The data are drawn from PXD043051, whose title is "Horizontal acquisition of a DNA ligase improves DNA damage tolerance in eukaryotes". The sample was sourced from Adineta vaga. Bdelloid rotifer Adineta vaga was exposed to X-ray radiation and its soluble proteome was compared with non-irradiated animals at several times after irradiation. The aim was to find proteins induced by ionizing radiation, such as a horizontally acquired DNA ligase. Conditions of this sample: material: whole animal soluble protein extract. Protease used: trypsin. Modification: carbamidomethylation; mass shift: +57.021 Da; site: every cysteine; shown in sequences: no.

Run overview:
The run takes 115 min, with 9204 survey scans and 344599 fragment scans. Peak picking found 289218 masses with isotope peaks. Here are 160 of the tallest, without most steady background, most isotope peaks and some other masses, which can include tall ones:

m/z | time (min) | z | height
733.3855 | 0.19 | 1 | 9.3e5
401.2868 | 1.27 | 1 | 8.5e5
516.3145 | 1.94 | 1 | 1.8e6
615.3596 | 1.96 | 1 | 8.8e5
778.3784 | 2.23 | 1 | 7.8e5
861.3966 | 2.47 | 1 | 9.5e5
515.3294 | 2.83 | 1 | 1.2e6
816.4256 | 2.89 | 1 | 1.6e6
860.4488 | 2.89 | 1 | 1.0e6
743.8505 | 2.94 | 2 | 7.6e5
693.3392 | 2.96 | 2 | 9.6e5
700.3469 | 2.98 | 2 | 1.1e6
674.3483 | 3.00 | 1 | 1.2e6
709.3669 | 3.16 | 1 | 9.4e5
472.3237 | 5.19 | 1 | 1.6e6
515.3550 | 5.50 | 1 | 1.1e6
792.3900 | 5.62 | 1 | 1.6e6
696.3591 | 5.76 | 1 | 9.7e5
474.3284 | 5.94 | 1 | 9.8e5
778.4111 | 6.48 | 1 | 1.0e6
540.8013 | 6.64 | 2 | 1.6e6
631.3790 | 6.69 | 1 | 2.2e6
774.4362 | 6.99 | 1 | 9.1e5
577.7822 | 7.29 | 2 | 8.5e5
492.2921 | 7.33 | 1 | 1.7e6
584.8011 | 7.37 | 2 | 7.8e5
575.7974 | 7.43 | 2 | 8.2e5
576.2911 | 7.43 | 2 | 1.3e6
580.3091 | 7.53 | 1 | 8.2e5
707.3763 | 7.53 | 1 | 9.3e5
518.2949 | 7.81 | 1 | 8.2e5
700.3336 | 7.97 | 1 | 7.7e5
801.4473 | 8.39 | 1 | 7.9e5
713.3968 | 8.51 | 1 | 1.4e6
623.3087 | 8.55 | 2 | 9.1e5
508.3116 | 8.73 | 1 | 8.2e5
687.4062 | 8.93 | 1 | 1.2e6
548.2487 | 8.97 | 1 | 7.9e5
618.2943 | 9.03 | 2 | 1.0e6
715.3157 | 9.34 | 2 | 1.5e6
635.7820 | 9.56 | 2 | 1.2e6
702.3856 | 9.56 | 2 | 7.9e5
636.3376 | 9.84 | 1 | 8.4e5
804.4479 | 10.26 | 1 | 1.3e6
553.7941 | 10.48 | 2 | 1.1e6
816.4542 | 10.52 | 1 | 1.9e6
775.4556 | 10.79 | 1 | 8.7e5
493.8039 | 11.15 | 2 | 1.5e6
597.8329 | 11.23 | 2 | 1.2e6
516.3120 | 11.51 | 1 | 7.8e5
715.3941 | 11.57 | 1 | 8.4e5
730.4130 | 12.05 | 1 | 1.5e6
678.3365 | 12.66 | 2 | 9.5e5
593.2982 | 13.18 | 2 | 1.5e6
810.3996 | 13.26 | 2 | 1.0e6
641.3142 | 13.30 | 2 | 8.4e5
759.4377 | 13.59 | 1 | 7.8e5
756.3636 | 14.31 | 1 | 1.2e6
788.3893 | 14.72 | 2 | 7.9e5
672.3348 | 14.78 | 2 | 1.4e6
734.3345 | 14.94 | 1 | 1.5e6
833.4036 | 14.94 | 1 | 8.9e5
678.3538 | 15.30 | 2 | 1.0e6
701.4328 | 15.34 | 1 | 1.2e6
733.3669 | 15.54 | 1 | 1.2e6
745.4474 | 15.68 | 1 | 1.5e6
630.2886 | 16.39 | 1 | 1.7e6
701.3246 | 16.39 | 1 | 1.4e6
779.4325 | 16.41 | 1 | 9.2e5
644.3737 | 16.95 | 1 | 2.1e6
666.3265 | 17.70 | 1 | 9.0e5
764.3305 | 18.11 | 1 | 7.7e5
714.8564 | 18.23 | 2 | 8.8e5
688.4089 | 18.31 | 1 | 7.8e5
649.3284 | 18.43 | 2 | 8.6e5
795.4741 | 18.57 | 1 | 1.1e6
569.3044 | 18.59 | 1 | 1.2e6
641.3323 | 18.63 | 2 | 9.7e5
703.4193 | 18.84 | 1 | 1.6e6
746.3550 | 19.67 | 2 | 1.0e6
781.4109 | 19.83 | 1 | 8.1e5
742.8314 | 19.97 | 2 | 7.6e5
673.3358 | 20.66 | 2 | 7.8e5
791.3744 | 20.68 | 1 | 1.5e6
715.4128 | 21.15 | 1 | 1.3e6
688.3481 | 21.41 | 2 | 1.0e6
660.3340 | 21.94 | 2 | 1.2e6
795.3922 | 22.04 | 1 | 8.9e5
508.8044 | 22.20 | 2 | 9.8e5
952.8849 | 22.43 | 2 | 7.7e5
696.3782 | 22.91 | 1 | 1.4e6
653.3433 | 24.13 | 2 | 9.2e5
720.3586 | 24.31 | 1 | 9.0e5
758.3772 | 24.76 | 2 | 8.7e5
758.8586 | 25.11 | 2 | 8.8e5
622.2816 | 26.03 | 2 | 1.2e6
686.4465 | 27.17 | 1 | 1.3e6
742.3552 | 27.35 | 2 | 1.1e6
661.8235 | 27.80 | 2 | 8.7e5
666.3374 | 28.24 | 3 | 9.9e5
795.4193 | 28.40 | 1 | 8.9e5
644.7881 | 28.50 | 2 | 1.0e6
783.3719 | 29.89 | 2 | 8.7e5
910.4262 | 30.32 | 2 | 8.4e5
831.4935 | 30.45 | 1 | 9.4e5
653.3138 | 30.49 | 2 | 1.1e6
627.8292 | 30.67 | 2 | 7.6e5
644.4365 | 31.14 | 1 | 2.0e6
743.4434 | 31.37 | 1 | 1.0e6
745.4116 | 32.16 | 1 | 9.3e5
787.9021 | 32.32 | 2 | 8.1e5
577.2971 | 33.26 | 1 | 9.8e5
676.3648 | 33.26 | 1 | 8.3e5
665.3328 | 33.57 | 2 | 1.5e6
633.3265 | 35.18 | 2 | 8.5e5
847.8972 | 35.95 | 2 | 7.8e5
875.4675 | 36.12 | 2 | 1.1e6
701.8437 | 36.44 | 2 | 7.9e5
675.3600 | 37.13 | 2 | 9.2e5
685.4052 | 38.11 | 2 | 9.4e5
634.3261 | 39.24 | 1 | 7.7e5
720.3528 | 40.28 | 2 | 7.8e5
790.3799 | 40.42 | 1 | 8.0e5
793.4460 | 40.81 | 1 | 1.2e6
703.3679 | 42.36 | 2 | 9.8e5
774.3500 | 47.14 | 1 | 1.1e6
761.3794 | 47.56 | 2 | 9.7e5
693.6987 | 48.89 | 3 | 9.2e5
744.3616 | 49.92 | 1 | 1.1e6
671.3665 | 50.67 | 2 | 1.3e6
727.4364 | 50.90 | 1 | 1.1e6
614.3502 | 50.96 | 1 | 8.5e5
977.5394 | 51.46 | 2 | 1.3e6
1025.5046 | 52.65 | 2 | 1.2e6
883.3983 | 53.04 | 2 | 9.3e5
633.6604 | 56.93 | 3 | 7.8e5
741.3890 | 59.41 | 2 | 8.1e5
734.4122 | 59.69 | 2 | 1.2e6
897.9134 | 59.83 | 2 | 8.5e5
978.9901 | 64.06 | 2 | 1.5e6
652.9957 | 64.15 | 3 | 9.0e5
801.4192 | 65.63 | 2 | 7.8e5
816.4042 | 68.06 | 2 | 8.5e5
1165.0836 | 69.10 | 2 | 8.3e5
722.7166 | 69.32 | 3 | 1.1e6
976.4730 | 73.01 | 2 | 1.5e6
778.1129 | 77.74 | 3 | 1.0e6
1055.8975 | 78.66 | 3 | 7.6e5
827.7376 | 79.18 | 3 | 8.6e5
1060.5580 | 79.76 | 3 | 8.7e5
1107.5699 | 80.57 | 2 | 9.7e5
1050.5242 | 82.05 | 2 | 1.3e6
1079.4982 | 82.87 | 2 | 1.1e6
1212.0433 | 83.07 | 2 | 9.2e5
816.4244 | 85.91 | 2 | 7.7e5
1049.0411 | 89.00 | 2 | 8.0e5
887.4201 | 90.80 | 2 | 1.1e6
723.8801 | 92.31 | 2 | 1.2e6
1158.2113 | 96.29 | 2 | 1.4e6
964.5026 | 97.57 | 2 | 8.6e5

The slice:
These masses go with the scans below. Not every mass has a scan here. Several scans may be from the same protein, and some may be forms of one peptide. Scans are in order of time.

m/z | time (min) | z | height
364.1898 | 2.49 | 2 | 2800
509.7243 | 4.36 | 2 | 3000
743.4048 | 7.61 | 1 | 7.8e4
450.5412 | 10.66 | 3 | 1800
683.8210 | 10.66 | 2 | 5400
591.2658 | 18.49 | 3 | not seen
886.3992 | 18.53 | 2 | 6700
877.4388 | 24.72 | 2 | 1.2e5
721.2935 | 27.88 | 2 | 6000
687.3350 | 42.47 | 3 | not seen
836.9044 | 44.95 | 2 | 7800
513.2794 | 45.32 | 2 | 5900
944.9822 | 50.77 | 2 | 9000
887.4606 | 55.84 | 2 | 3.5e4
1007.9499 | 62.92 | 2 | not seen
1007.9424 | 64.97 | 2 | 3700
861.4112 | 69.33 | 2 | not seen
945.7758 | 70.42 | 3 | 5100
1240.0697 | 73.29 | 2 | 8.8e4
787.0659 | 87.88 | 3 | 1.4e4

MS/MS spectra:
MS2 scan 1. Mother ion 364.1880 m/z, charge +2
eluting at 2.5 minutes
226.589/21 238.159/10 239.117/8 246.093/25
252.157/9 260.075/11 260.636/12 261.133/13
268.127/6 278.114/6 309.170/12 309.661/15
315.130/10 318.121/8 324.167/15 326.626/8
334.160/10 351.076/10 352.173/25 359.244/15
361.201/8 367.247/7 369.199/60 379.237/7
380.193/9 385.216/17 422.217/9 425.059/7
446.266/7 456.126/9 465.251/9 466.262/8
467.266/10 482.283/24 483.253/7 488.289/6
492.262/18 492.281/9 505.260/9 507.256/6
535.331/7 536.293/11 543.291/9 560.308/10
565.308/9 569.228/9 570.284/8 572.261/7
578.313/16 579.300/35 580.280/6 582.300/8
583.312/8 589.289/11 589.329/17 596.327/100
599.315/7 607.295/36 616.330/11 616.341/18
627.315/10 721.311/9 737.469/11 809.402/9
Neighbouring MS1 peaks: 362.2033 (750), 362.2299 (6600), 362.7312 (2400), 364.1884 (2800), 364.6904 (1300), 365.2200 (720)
Suggested sequence: unknown

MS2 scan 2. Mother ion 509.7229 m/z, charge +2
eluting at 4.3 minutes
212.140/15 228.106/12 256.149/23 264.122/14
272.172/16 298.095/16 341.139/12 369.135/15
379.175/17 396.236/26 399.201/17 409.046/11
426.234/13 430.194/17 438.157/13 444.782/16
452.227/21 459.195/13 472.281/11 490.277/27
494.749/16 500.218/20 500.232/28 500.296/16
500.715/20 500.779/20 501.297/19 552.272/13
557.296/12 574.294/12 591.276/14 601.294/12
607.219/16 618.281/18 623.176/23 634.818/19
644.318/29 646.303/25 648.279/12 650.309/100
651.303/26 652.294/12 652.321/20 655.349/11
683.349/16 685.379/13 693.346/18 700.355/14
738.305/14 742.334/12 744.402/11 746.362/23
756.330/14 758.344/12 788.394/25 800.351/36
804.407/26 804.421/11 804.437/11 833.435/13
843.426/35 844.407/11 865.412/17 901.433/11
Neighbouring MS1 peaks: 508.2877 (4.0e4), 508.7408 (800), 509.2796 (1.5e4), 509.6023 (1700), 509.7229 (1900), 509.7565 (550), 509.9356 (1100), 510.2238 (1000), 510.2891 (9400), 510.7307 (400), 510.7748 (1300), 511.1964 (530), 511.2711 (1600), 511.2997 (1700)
Suggested sequence: CAHCFAPR - 0.30 or something else - 0.70
Protein: Double zinc ribbon and ankyrin repeat-containing protein 1 (VCS650_LOCUS30357, A0A815CJC0, Adineta steineri), if the peptide is right
Peaks accounted for:
* 650.309 = y5
* 490.277 = y4
* 500.715 = precursor-H2O²⁺
* 272.172 = y2
* 369.135 = b3
* 341.139 = a3

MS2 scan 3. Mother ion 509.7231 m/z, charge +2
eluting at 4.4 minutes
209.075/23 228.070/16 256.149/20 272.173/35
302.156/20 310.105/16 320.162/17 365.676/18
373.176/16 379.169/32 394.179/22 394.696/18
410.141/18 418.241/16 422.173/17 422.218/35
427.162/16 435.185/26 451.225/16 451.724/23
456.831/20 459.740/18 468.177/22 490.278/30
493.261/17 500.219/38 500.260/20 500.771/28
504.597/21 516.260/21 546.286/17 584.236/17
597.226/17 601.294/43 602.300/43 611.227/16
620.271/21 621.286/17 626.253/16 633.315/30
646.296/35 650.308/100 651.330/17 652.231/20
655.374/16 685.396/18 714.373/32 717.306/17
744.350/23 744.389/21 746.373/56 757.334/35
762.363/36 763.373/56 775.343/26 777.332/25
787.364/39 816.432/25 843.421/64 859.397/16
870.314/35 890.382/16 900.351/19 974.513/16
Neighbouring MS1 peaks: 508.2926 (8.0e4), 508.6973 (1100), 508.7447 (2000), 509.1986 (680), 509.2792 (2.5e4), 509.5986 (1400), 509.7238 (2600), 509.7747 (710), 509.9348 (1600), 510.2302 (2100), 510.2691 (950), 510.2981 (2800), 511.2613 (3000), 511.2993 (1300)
Suggested sequence: CAHCFAPR - 0.70 or something else - 0.30
Protein: Double zinc ribbon and ankyrin repeat-containing protein 1 (VCS650_LOCUS30357, A0A815CJC0, Adineta steineri), if the peptide is right
Peaks accounted for:
* 650.308 = y5
* 787.364 = y6
* 272.173 = y2
* 490.278 = y4

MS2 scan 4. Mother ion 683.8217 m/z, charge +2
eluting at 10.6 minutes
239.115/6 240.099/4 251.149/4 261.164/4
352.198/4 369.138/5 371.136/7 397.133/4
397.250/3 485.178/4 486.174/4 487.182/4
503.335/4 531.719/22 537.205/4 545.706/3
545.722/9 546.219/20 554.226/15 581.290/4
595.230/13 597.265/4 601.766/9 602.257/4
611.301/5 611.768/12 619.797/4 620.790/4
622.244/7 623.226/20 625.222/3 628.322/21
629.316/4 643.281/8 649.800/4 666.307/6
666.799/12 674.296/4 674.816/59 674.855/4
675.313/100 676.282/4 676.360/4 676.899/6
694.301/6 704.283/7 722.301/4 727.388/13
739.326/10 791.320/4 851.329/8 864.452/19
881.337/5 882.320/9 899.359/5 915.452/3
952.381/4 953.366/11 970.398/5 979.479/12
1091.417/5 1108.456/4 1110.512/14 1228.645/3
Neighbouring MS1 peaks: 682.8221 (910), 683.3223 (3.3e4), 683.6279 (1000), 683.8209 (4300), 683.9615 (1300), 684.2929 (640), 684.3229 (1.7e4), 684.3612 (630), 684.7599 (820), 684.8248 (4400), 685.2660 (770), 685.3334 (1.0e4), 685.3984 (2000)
Suggested sequence: QQMDHVCAHLK - 0.99
Protein: Double zinc ribbon and ankyrin repeat-containing protein 1 (VCS650_LOCUS30357, A0A815CJC0, Adineta steineri)
Peaks accounted for:
* 675.313 = precursor-NH3²⁺
* 674.816 = precursor-H2O²⁺
* 628.322 = y5
* 623.226 = b5-NH3
* 864.452 = y7
* 554.226 = b9²⁺
* 1110.512 = y9
* 727.388 = y6
* 979.479 = y8
* 953.366 = b8-NH3
* 739.326 = b6
* 882.320 = b7-NH3
* 601.766 = b10-H2O²⁺
* 371.136 = b3-NH3
* 622.244 = b5-H2O
* 239.115 = b2-H2O
* 881.337 = b7-H2O
* 611.301 = y5-NH3
* 899.359 = b7
* 970.398 = b8
* 619.797 = y10²⁺
* 240.099 = b2-NH3
* 722.301 = b6-NH3
* 485.178 = b4-H2O
* 952.381 = b8-H2O
* 251.149 = int HL
* 602.257 = b10-NH3²⁺
* 486.174 = b4-NH3
* 545.706 = b9-NH3²⁺
* 397.250 = y3

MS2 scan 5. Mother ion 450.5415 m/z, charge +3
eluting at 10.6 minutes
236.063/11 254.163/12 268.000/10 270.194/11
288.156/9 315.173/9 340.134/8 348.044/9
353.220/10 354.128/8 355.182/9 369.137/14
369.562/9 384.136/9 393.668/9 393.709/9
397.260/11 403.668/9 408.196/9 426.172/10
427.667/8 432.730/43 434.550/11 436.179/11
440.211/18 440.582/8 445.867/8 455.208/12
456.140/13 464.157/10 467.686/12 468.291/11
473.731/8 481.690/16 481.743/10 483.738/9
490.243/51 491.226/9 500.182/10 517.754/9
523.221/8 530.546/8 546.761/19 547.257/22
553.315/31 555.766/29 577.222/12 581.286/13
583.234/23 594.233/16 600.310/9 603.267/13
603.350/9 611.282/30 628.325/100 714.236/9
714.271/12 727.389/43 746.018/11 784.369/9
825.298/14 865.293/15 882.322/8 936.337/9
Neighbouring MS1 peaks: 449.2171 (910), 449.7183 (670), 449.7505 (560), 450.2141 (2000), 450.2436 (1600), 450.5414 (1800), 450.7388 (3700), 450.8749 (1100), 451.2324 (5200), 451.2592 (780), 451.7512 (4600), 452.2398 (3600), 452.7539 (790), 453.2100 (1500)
Relative to scan 4, this peptide measures about 17.03 Da lighter. Recurring here: scan 4's y3, y5 and y6. Shifted by that mass: that scan's b7 to 882.322.
Suggested sequence: (pyro)-QQMDHVCAHLK - 0.99
Protein: Double zinc ribbon and ankyrin repeat-containing protein 1 (VCS650_LOCUS30357, A0A815CJC0, Adineta steineri)
Peaks accounted for:
* 628.325 = y5
* 490.243 = y8²⁺
* 727.389 = y6
* 432.730 = y7²⁺
* 611.282 = y10-NH3²⁺
* 555.766 = y9²⁺
* 547.257 = y9-NH3²⁺
* 546.761 = y9-H2O²⁺
* 865.293 = b7-NH3
* 369.137 = int CAH
* 468.291 = y4
* 397.260 = y3
* 384.136 = int MDH
* 936.337 = b8-NH3
* 882.322 = b7

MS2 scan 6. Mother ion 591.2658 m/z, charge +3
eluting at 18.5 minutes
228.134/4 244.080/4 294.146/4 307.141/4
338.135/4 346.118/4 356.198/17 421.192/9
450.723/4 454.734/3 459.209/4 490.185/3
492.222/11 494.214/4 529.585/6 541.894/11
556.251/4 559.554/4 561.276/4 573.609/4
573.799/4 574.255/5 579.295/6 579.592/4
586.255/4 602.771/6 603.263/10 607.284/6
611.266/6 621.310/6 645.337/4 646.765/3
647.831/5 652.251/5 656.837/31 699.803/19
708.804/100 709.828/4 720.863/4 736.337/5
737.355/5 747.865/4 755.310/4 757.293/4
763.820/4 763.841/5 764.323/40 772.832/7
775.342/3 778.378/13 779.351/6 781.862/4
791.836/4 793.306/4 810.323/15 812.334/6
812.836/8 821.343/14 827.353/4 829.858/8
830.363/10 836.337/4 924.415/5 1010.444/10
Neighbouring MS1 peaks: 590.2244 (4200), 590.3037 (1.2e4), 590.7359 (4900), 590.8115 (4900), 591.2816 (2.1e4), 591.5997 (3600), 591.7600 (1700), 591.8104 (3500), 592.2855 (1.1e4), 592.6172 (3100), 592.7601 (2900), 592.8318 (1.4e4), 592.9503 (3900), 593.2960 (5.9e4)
Suggested sequence: LNQPDGHSLGTCANCK - 0.99
Protein: Double zinc ribbon and ankyrin repeat-containing protein 1 (VCS650_LOCUS30357, A0A815CJC0, Adineta steineri)
Peaks accounted for:
* 708.804 = y13²⁺
* 764.323 = y14-NH3²⁺
* 699.803 = y13-H2O²⁺
* 356.198 = b3
* 810.323 = y7
* 821.343 = y15-NH3²⁺
* 492.222 = y4
* 830.363 = y15²⁺ isotope
* 1010.444 = y9
* 421.192 = y3
* 829.858 = y15²⁺
* 772.832 = y14²⁺
* 607.284 = b6-H2O
* 602.771 = y11²⁺
* 652.251 = y5
* 574.255 = y10²⁺
* 346.118 = int CAN
* 228.134 = b2
* 307.141 = y2
* 793.306 = y7-NH3
* 763.820 = y14-H2O²⁺

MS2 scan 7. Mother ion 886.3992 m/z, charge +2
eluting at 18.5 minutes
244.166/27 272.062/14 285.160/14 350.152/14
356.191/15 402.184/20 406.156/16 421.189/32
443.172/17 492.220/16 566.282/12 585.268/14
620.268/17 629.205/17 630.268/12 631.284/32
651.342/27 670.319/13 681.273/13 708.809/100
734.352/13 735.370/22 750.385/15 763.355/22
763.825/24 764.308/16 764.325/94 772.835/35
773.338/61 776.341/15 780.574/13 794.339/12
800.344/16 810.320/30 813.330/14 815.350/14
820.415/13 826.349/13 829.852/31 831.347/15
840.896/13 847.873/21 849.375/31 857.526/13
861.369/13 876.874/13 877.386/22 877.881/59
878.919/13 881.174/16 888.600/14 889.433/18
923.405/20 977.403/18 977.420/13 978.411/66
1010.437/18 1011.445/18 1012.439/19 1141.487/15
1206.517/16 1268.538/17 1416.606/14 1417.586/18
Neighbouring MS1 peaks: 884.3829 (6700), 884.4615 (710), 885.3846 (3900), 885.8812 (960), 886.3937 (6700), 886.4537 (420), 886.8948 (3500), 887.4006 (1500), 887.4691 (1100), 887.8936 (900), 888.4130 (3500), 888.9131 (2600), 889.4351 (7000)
Same neutral mass as scan 6, at another charge and at about the same time. The peaks in common include that scan's b3, y3, y4, y7, y9, y13²⁺, y14²⁺ and y15²⁺.
Suggested sequence: LNQPDGHSLGTCANCK - 0.99
Protein: Double zinc ribbon and ankyrin repeat-containing protein 1 (VCS650_LOCUS30357, A0A815CJC0, Adineta steineri)
Peaks accounted for:
* 708.809 = y13²⁺
* 764.325 = y14-NH3²⁺
* 773.338 = y14²⁺ isotope
* 877.881 = precursor-NH3²⁺
* 772.835 = y14²⁺
* 421.189 = y3
* 829.852 = y15²⁺
* 849.375 = b8
* 810.320 = y7
* 763.825 = y14-H2O²⁺
* 877.386 = precursor-H2O²⁺
* 923.405 = y8
* 1010.437 = y9
* 1011.445 = y9 isotope
* 492.220 = y4
* 356.191 = b3
* 1416.606 = y13
* 813.330 = b15²⁺

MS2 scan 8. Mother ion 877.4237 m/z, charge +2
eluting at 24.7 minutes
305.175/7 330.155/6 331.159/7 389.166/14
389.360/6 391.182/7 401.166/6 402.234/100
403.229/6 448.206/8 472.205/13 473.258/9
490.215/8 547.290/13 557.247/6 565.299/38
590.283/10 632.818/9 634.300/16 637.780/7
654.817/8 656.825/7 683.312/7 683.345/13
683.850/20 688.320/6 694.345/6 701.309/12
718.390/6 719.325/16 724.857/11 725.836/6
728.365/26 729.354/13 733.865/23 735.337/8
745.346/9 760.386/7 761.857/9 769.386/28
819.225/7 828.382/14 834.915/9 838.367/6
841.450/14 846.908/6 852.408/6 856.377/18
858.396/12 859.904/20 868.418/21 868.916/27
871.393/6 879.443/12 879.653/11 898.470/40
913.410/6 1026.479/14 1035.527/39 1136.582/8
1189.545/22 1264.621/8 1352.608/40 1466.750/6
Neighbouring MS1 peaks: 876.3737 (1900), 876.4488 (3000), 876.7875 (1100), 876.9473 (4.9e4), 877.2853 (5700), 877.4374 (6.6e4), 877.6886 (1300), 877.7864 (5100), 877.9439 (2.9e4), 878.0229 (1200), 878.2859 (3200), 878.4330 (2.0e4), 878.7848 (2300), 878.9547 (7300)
Suggested sequence: SEATTQTHGIYYPSAK - 0.99
Protein: Double zinc ribbon and ankyrin repeat-containing protein 1 (VCS650_LOCUS30357, A0A815CJC0, Adineta steineri)
Peaks accounted for:
* 402.234 = y4
* 1352.608 = b12
* 898.470 = y8
* 1035.527 = y9
* 565.299 = y5
* 769.386 = y14²⁺
* 868.916 = precursor-NH3²⁺
* 728.365 = y6
* 733.865 = y13²⁺
* 1189.545 = b11
* 868.418 = precursor-H2O²⁺
* 683.850 = y12²⁺ isotope
* 856.377 = b8
* 719.325 = b7
* 1026.479 = b10
* 828.382 = a8
* 389.166 = b4
* 841.450 = y7
* 547.290 = y5-H2O
* 683.345 = y12²⁺
* 472.205 = b5-H2O
* 701.309 = b7-H2O
* 724.857 = y13-H2O²⁺
* 632.818 = y11²⁺
* 490.215 = b5
* 1136.582 = y10
* 448.206 = b9-H2O²⁺
* 1264.621 = y11
* 760.386 = y14-H2O²⁺
* 331.159 = int TTQ
* 913.410 = b9
* 1466.750 = y13
* 838.367 = b8-H2O

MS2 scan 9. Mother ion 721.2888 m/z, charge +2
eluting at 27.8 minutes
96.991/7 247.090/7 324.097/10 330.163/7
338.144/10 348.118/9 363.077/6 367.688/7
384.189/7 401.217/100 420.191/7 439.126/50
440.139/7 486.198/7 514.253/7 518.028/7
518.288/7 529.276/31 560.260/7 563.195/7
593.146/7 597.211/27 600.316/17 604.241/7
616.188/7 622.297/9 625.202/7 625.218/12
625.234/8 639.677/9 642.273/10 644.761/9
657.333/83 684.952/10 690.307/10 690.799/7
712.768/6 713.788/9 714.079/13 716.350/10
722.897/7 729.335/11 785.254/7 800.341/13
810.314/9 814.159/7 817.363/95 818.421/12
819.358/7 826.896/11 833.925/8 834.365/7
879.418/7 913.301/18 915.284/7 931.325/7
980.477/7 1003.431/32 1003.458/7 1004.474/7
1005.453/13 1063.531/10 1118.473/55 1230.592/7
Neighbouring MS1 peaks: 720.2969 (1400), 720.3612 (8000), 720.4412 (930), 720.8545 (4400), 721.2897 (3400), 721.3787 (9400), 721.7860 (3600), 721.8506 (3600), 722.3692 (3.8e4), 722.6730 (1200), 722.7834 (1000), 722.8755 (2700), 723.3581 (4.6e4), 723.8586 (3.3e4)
Suggested sequence: YCDWCGAQPER - 0.99
Protein: Double zinc ribbon and ankyrin repeat-containing protein 1 (VCS650_LOCUS30357, A0A815CJC0, Adineta steineri)
Peaks accounted for:
* 401.217 = y3
* 817.363 = y7
* 657.333 = y6
* 1118.473 = y9
* 439.126 = b3
* 1003.431 = y8
* 529.276 = y4
* 597.211 = a4
* 913.301 = b7
* 600.316 = y5
* 800.341 = y7-NH3
* 324.097 = b2
* 625.202 = b4
* 384.189 = y3-NH3
* 712.768 = precursor-NH3²⁺

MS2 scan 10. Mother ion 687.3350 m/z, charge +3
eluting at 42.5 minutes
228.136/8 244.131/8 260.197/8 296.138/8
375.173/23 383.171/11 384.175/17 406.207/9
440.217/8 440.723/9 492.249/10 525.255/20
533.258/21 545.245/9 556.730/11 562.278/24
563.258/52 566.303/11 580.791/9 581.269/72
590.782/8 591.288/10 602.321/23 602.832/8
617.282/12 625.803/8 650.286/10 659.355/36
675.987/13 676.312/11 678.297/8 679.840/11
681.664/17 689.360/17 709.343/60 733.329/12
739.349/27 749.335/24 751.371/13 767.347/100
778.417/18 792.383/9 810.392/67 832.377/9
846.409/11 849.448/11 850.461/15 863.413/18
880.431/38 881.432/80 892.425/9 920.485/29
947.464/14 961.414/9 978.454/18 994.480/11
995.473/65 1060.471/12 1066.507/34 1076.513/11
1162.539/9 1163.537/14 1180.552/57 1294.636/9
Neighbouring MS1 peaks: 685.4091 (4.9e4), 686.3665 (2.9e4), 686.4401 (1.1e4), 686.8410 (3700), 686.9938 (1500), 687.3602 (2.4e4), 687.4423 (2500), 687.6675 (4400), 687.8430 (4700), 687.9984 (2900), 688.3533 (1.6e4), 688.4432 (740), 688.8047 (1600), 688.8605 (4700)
Suggested sequence: HSASPTWLNANATFSHYR - 0.99
Protein: Double zinc ribbon and ankyrin repeat-containing protein 1 (VCS650_LOCUS30357, A0A815CJC0, Adineta steineri)
Peaks accounted for:
* 767.347 = b7
* 881.432 = y7
* 581.269 = b6
* 810.392 = y6
* 995.473 = y8
* 709.343 = y5
* 1180.552 = y10
* 563.258 = b6-H2O
* 880.431 = b8
* 1066.507 = y9
* 739.349 = a7
* 749.335 = b7-H2O
* 562.278 = y4
* 375.173 = b7-H2O²⁺
* 533.258 = b10²⁺
* 863.413 = y7-H2O
* 978.454 = y8-NH3
* 681.664 = precursor-NH3³⁺
* 384.175 = b7²⁺
* 1163.537 = y10-NH3
* 617.282 = b12-NH3²⁺
* 994.480 = b9
* 383.171 = b4
* 676.312 = b13²⁺
* 591.288 = y10²⁺ isotope
* 440.723 = b8²⁺
* 545.245 = y4-NH3
* 1162.539 = b11-NH3
* 792.383 = y6-H2O
* 296.138 = b3
* 625.803 = b12²⁺
* 228.136 = int LN
* 590.782 = y10²⁺

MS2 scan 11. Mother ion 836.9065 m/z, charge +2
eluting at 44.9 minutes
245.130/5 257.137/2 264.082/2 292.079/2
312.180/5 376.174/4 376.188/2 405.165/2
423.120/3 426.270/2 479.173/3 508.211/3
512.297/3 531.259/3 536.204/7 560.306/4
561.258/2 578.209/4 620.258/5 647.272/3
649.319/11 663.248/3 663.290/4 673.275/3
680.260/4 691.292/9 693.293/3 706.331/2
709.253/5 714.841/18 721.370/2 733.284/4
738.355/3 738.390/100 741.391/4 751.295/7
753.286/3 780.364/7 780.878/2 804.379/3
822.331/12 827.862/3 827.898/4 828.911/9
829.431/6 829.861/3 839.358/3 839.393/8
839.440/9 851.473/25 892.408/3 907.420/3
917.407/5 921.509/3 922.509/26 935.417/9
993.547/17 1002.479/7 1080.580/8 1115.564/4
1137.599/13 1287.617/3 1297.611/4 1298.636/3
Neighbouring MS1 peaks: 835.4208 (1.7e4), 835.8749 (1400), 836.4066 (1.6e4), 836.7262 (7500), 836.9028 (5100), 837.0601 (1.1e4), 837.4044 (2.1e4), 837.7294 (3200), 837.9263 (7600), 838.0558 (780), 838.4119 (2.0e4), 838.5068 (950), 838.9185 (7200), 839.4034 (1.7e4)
Suggested sequence: LMMCGSAALPESIHR - 0.99
Protein: Uncharacterized protein (BJG266_LOCUS31099, A0A815DQY0, Adineta steineri)
Peaks accounted for:
* 738.390 = y6
* 922.509 = y8
* 851.473 = y7
* 714.841 = y13²⁺
* 993.547 = y9
* 1137.599 = y11
* 822.331 = b8
* 649.319 = y12²⁺
* 935.417 = b9
* 1080.580 = y10
* 780.364 = y14²⁺
* 536.204 = b4
* 751.295 = b7
* 245.130 = b2
* 917.407 = b9-H2O
* 312.180 = y2
* 560.306 = y11-H2O²⁺
* 827.898 = precursor-H2O²⁺
* 733.284 = b7-H2O
* 680.260 = b6
* 376.174 = b3
* 907.420 = a9
* 512.297 = y4
* 508.211 = a4
* 423.120 = int MMC
* 264.082 = int MC-CO
* 721.370 = y6-NH3
* 706.331 = y13-NH3²⁺
* 292.079 = int MC

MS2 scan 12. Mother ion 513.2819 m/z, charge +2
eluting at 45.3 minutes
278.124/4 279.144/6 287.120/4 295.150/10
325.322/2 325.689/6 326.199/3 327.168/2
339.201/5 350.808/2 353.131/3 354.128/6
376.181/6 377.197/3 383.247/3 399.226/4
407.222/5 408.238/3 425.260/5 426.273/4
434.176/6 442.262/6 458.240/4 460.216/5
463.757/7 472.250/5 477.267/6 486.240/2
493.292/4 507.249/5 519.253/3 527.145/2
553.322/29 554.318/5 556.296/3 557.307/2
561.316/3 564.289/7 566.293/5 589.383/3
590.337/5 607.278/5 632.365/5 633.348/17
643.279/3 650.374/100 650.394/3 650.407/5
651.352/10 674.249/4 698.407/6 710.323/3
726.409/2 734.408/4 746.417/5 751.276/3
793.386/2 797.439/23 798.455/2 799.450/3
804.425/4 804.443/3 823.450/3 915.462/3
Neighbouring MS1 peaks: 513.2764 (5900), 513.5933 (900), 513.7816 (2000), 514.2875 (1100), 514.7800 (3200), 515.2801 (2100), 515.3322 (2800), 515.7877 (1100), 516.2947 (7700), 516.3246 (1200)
Suggested sequence: DLFPQLHR - 0.65 or something else - 0.35
Protein: a variant or close relative of Nucleotidyl transferase domain-containing protein (BJG266_LOCUS9476, A0A813YPV3, Adineta steineri), if the peptide is right
Peaks accounted for:
* 650.374 = y5
* 553.322 = y4
* 797.439 = y6
* 633.348 = y5-NH3
* 295.150 = y2-NH3
* 325.689 = y5²⁺
* 376.181 = b3
* 425.260 = y3
* 339.201 = int PQL
* 399.226 = y6²⁺
* 408.238 = y3-NH3

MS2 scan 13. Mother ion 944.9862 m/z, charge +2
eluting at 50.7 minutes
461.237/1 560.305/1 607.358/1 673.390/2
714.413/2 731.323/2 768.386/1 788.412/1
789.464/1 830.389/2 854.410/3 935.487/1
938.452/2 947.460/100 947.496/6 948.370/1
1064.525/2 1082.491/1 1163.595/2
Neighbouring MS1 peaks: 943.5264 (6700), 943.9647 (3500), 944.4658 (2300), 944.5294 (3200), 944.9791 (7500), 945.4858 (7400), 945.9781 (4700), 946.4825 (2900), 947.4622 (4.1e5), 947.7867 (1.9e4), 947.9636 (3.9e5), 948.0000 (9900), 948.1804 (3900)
Suggested sequence: no confident match

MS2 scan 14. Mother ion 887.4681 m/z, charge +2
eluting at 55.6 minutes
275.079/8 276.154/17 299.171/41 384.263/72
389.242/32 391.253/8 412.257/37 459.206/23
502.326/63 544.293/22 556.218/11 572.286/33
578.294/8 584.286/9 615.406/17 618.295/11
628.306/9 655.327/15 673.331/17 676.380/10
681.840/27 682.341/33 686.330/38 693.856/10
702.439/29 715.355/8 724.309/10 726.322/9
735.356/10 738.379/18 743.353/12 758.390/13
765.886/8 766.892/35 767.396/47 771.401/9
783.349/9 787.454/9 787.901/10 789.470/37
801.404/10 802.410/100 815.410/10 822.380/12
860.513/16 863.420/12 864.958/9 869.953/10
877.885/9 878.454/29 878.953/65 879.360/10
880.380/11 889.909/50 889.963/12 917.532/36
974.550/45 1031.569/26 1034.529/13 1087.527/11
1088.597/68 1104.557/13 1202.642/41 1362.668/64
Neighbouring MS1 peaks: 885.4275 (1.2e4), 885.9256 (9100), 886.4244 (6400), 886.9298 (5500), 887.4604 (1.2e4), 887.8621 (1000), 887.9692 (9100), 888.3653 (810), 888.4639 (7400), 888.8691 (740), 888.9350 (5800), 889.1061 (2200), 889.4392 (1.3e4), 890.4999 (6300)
Suggested sequence: IETNNDANISSIIIEK - 0.90
Protein: a variant or close relative of Nucleotidyl transferase domain-containing protein (BJG266_LOCUS9476, A0A813YPV3, Adineta steineri)
Peaks accounted for:
* 878.953 = precursor-NH3²⁺
* 502.326 = y4
* 1202.642 = y11
* 299.171 = int ANI
* 789.470 = y7
* 389.242 = y3
* 702.439 = y6
* 878.454 = precursor-H2O²⁺
* 276.154 = y2
* 615.406 = y5

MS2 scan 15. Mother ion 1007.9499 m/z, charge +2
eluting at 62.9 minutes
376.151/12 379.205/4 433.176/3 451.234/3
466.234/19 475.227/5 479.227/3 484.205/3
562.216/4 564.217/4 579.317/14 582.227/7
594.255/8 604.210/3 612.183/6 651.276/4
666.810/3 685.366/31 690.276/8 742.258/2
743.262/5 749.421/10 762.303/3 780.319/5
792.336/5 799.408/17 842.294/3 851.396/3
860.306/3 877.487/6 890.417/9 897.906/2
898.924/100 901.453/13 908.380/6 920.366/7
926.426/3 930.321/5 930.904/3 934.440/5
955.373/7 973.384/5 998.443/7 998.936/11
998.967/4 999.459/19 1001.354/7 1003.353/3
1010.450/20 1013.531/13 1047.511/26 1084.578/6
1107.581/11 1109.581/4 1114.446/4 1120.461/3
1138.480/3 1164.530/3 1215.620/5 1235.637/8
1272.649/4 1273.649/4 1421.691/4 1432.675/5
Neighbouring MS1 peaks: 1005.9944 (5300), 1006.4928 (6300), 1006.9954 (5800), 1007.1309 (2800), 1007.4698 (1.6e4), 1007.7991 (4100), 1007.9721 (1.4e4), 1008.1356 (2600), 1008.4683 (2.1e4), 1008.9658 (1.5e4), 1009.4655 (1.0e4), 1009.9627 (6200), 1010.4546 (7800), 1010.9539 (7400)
Suggested sequence: YGMTECGMALTNPLNGER at M+1 - 0.90
Peaks accounted for:
* 685.366 = y6
* 799.408 = y7
* 1013.531 = y9
* 998.936 = precursor-NH3²⁺
* 998.443 = precursor-H2O²⁺
* 1001.354 = b9
* 582.227 = b5
* 1084.578 = y10
* 930.321 = b8
* 475.227 = y4
* 1432.675 = y13
* 743.262 = b6 isotope
* 1215.620 = y11
* 1273.649 = y12 isotope
* 564.217 = b5-H2O
* 1272.649 = y12
* 1114.446 = b10
* 742.258 = b6

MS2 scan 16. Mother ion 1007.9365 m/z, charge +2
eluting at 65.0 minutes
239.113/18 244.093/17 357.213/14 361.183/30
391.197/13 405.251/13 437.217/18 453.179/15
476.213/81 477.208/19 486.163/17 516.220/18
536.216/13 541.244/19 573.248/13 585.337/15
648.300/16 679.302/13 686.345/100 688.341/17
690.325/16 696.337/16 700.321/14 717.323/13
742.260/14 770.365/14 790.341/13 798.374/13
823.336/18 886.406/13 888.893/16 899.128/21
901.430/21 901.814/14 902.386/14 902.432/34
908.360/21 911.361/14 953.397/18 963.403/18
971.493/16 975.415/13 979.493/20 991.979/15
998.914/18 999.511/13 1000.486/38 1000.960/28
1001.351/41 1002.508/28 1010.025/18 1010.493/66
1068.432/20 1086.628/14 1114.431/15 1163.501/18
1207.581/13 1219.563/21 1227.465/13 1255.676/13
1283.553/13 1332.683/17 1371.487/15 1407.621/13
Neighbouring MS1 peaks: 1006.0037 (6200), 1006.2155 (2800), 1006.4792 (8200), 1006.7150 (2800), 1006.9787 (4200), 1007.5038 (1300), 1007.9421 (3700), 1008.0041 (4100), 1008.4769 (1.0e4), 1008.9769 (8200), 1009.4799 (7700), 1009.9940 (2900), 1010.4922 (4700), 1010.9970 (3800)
Suggested sequence: YGMTECGMALTNPLDGER - 0.90
Protein: Uncharacterized protein (BJG266_LOCUS31099, A0A815DQY0, Adineta steineri)
Peaks accounted for:
* 686.345 = y6
* 476.213 = y4
* 1001.351 = b9
* 361.183 = y3
* 901.430 = y8
* 998.914 = precursor-H2O²⁺
* 888.893 = y16-H2O²⁺
* 1114.431 = b10
* 453.179 = b4
* 742.260 = b6
* 717.323 = y13²⁺

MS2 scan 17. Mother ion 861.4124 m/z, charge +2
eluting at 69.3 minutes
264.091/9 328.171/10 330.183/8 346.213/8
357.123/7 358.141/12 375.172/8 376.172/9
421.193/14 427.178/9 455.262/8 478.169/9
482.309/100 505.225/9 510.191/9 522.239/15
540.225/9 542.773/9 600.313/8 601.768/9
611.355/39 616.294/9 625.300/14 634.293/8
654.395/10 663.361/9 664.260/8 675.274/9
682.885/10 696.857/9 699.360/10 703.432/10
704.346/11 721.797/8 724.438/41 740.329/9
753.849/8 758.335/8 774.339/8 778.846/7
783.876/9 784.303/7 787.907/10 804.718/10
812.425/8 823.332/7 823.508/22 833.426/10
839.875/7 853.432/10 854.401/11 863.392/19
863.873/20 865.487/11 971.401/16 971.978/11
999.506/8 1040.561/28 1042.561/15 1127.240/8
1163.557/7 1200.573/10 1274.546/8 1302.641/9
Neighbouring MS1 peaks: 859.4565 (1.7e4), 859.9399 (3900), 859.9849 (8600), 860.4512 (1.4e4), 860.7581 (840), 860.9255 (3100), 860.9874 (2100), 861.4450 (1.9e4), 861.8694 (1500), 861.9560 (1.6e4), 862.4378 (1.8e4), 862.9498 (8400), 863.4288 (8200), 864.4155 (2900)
Suggested sequence: FCLTCGCVIEPPLR - 0.99
Protein: a variant or close relative of Double zinc ribbon and ankyrin repeat-containing protein 1 (VCS650_LOCUS30357, A0A815CJC0, Adineta steineri)
Peaks accounted for:
* 482.309 = y4
* 724.438 = y6
* 611.355 = y5
* 1040.561 = y9
* 823.508 = y7
* 522.239 = b4
* 421.193 = b3
* 699.360 = y12-NH3²⁺
* 375.172 = int CLT
* 664.260 = b5-H2O

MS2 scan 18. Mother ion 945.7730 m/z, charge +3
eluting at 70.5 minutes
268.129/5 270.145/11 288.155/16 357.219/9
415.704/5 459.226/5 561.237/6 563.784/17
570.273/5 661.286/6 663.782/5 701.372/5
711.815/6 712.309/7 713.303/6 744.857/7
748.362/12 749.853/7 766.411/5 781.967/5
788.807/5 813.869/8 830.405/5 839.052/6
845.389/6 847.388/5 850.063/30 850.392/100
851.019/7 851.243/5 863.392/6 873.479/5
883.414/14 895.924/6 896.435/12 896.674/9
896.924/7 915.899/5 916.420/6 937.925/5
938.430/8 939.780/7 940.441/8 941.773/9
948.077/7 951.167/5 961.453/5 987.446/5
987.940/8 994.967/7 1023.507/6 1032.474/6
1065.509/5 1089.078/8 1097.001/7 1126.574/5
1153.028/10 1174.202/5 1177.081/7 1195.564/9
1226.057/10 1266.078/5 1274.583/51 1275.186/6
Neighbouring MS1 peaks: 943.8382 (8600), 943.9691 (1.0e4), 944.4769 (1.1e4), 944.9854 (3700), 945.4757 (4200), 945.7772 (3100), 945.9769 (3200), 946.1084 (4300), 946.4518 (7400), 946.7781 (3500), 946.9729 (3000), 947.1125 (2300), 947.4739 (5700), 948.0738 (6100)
Suggested sequence: STVPFNS(fo)SICVVCETPLSPEYQHR - 0.20 or STVPFNSS(fo)ICVVCETPLSPEYQHR - 0.20 or something else - 0.60
The peaks do not settle the modification site.
Protein: Double zinc ribbon and ankyrin repeat-containing protein 1 (VCS650_LOCUS30357, A0A815CJC0, Adineta steineri), if the peptide is right
Peaks accounted for (best match):
* 1274.583 = y21²⁺
* 563.784 = y9²⁺
* 288.155 = b3
* 270.145 = b3-H2O
* 1226.057 = y20²⁺
* 938.430 = y15²⁺ isotope
* 939.780 = precursor-H2O³⁺
* 916.420 = y7
* 1126.574 = y9
* 961.453 = b9
* 937.925 = y15²⁺
* 1266.078 = y21-NH3²⁺

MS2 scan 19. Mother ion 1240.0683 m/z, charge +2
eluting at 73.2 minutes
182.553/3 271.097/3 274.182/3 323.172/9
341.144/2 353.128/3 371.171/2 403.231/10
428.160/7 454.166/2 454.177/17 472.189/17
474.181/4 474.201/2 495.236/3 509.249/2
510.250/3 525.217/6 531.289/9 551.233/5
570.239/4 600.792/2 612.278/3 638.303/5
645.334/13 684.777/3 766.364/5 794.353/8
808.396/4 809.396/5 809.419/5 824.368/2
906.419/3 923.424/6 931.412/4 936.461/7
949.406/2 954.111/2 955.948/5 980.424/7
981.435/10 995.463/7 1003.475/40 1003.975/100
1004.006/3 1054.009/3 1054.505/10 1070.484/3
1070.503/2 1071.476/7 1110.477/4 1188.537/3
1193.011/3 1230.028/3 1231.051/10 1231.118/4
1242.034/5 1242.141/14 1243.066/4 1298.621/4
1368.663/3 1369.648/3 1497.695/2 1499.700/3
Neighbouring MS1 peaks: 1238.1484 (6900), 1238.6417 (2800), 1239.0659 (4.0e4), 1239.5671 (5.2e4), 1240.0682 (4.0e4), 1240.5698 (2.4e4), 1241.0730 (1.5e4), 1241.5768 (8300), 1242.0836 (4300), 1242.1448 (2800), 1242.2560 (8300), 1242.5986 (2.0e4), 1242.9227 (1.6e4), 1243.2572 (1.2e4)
Suggested sequence: not identified

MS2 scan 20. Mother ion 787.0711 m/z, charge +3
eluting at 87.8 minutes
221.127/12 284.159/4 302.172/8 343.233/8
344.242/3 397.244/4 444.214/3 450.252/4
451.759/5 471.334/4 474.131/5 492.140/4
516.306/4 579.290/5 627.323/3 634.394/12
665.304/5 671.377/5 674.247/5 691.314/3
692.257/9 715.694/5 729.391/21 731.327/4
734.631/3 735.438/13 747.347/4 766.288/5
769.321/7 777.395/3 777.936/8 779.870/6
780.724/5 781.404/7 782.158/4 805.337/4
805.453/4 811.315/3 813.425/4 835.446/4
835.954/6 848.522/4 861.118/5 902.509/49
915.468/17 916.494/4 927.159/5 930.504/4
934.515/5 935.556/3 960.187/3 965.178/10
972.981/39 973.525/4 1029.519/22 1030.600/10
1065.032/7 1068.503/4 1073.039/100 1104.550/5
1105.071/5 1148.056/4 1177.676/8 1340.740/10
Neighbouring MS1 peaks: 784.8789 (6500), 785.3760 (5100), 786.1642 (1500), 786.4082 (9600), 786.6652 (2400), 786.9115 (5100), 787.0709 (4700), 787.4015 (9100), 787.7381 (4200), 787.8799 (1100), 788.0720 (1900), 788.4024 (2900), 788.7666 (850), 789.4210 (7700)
Suggested sequence: TISLDCDTIYFQPILEKFR - 0.99
Protein: Nucleotidyl transferase domain-containing protein (BJG266_LOCUS9476, A0A813YPV3, Adineta steineri)
Peaks accounted for:
* 1073.039 = y17²⁺
* 972.981 = y15²⁺
* 1029.519 = y16²⁺
* 915.468 = y14²⁺
* 1340.740 = y10
* 1030.600 = y8
* 302.172 = b3
* 777.936 = y12²⁺
* 1177.676 = y9
* 781.404 = precursor-NH3³⁺
* 835.954 = y13²⁺ isotope
* 715.694 = y17³⁺
* 397.244 = b4-H2O
* 492.140 = int DCDT
* 835.446 = y13²⁺
* 805.337 = b7
* 284.159 = b3-H2O

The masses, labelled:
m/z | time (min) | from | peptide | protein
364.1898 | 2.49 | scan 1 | unassigned | -
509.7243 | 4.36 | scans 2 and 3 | CAHCFAPR (uncertain) | Double zinc ribbon and ankyrin repeat-containing protein 1 (A0A815CJC0), if the peptide is right
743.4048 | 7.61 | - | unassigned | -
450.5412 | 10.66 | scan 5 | (pyro)-QQMDHVCAHLK | Double zinc ribbon and ankyrin repeat-containing protein 1 (A0A815CJC0)
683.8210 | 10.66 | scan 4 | QQMDHVCAHLK | Double zinc ribbon and ankyrin repeat-containing protein 1 (A0A815CJC0)
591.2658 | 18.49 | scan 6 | LNQPDGHSLGTCANCK | Double zinc ribbon and ankyrin repeat-containing protein 1 (A0A815CJC0)
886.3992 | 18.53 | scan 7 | LNQPDGHSLGTCANCK | Double zinc ribbon and ankyrin repeat-containing protein 1 (A0A815CJC0)
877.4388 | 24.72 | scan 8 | SEATTQTHGIYYPSAK | Double zinc ribbon and ankyrin repeat-containing protein 1 (A0A815CJC0)
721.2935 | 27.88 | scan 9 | YCDWCGAQPER | Double zinc ribbon and ankyrin repeat-containing protein 1 (A0A815CJC0)
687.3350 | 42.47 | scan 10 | HSASPTWLNANATFSHYR | Double zinc ribbon and ankyrin repeat-containing protein 1 (A0A815CJC0)
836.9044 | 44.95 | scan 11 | LMMCGSAALPESIHR | Uncharacterized protein (A0A815DQY0)
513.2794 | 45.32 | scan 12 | DLFPQLHR (uncertain) | a variant or close relative of Nucleotidyl transferase domain-containing protein (A0A813YPV3), if the peptide is right
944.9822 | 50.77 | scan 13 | unassigned | -
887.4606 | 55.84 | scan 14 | IETNNDANISSIIIEK | a variant or close relative of Nucleotidyl transferase domain-containing protein (A0A813YPV3)
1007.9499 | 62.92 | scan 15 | YGMTECGMALTNPLNGER at M+1 | -
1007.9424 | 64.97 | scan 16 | YGMTECGMALTNPLDGER | Uncharacterized protein (A0A815DQY0)
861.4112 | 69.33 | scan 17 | FCLTCGCVIEPPLR | a variant or close relative of Double zinc ribbon and ankyrin repeat-containing protein 1 (A0A815CJC0)
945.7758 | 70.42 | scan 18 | STVPFNS(fo)SICVVCETPLSPEYQHR (only a guess) | Double zinc ribbon and ankyrin repeat-containing protein 1 (A0A815CJC0), if the peptide is right
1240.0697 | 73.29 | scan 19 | unassigned | -
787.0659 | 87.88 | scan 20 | TISLDCDTIYFQPILEKFR | Nucleotidyl transferase domain-containing protein (A0A813YPV3)

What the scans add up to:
- Scans 4, 5, 6, 7, 8, 9, 10 and 17: 6 peptides of Double zinc ribbon and ankyrin repeat-containing protein 1 (VCS650_LOCUS30357, A0A815CJC0, Adineta steineri) or of its close relatives. Scans 2, 3 and 18 may belong here too.
- Scans 11 and 16: 2 peptides of Uncharacterized protein (BJG266_LOCUS31099, A0A815DQY0, Adineta steineri). These scans cover residues 328-342 and 356-373 of its 581 residues.
- Scans 14 and 20: 2 peptides of Nucleotidyl transferase domain-containing protein (BJG266_LOCUS9476, A0A813YPV3, Adineta steineri) or of its close relatives. Scan 12 may belong here too.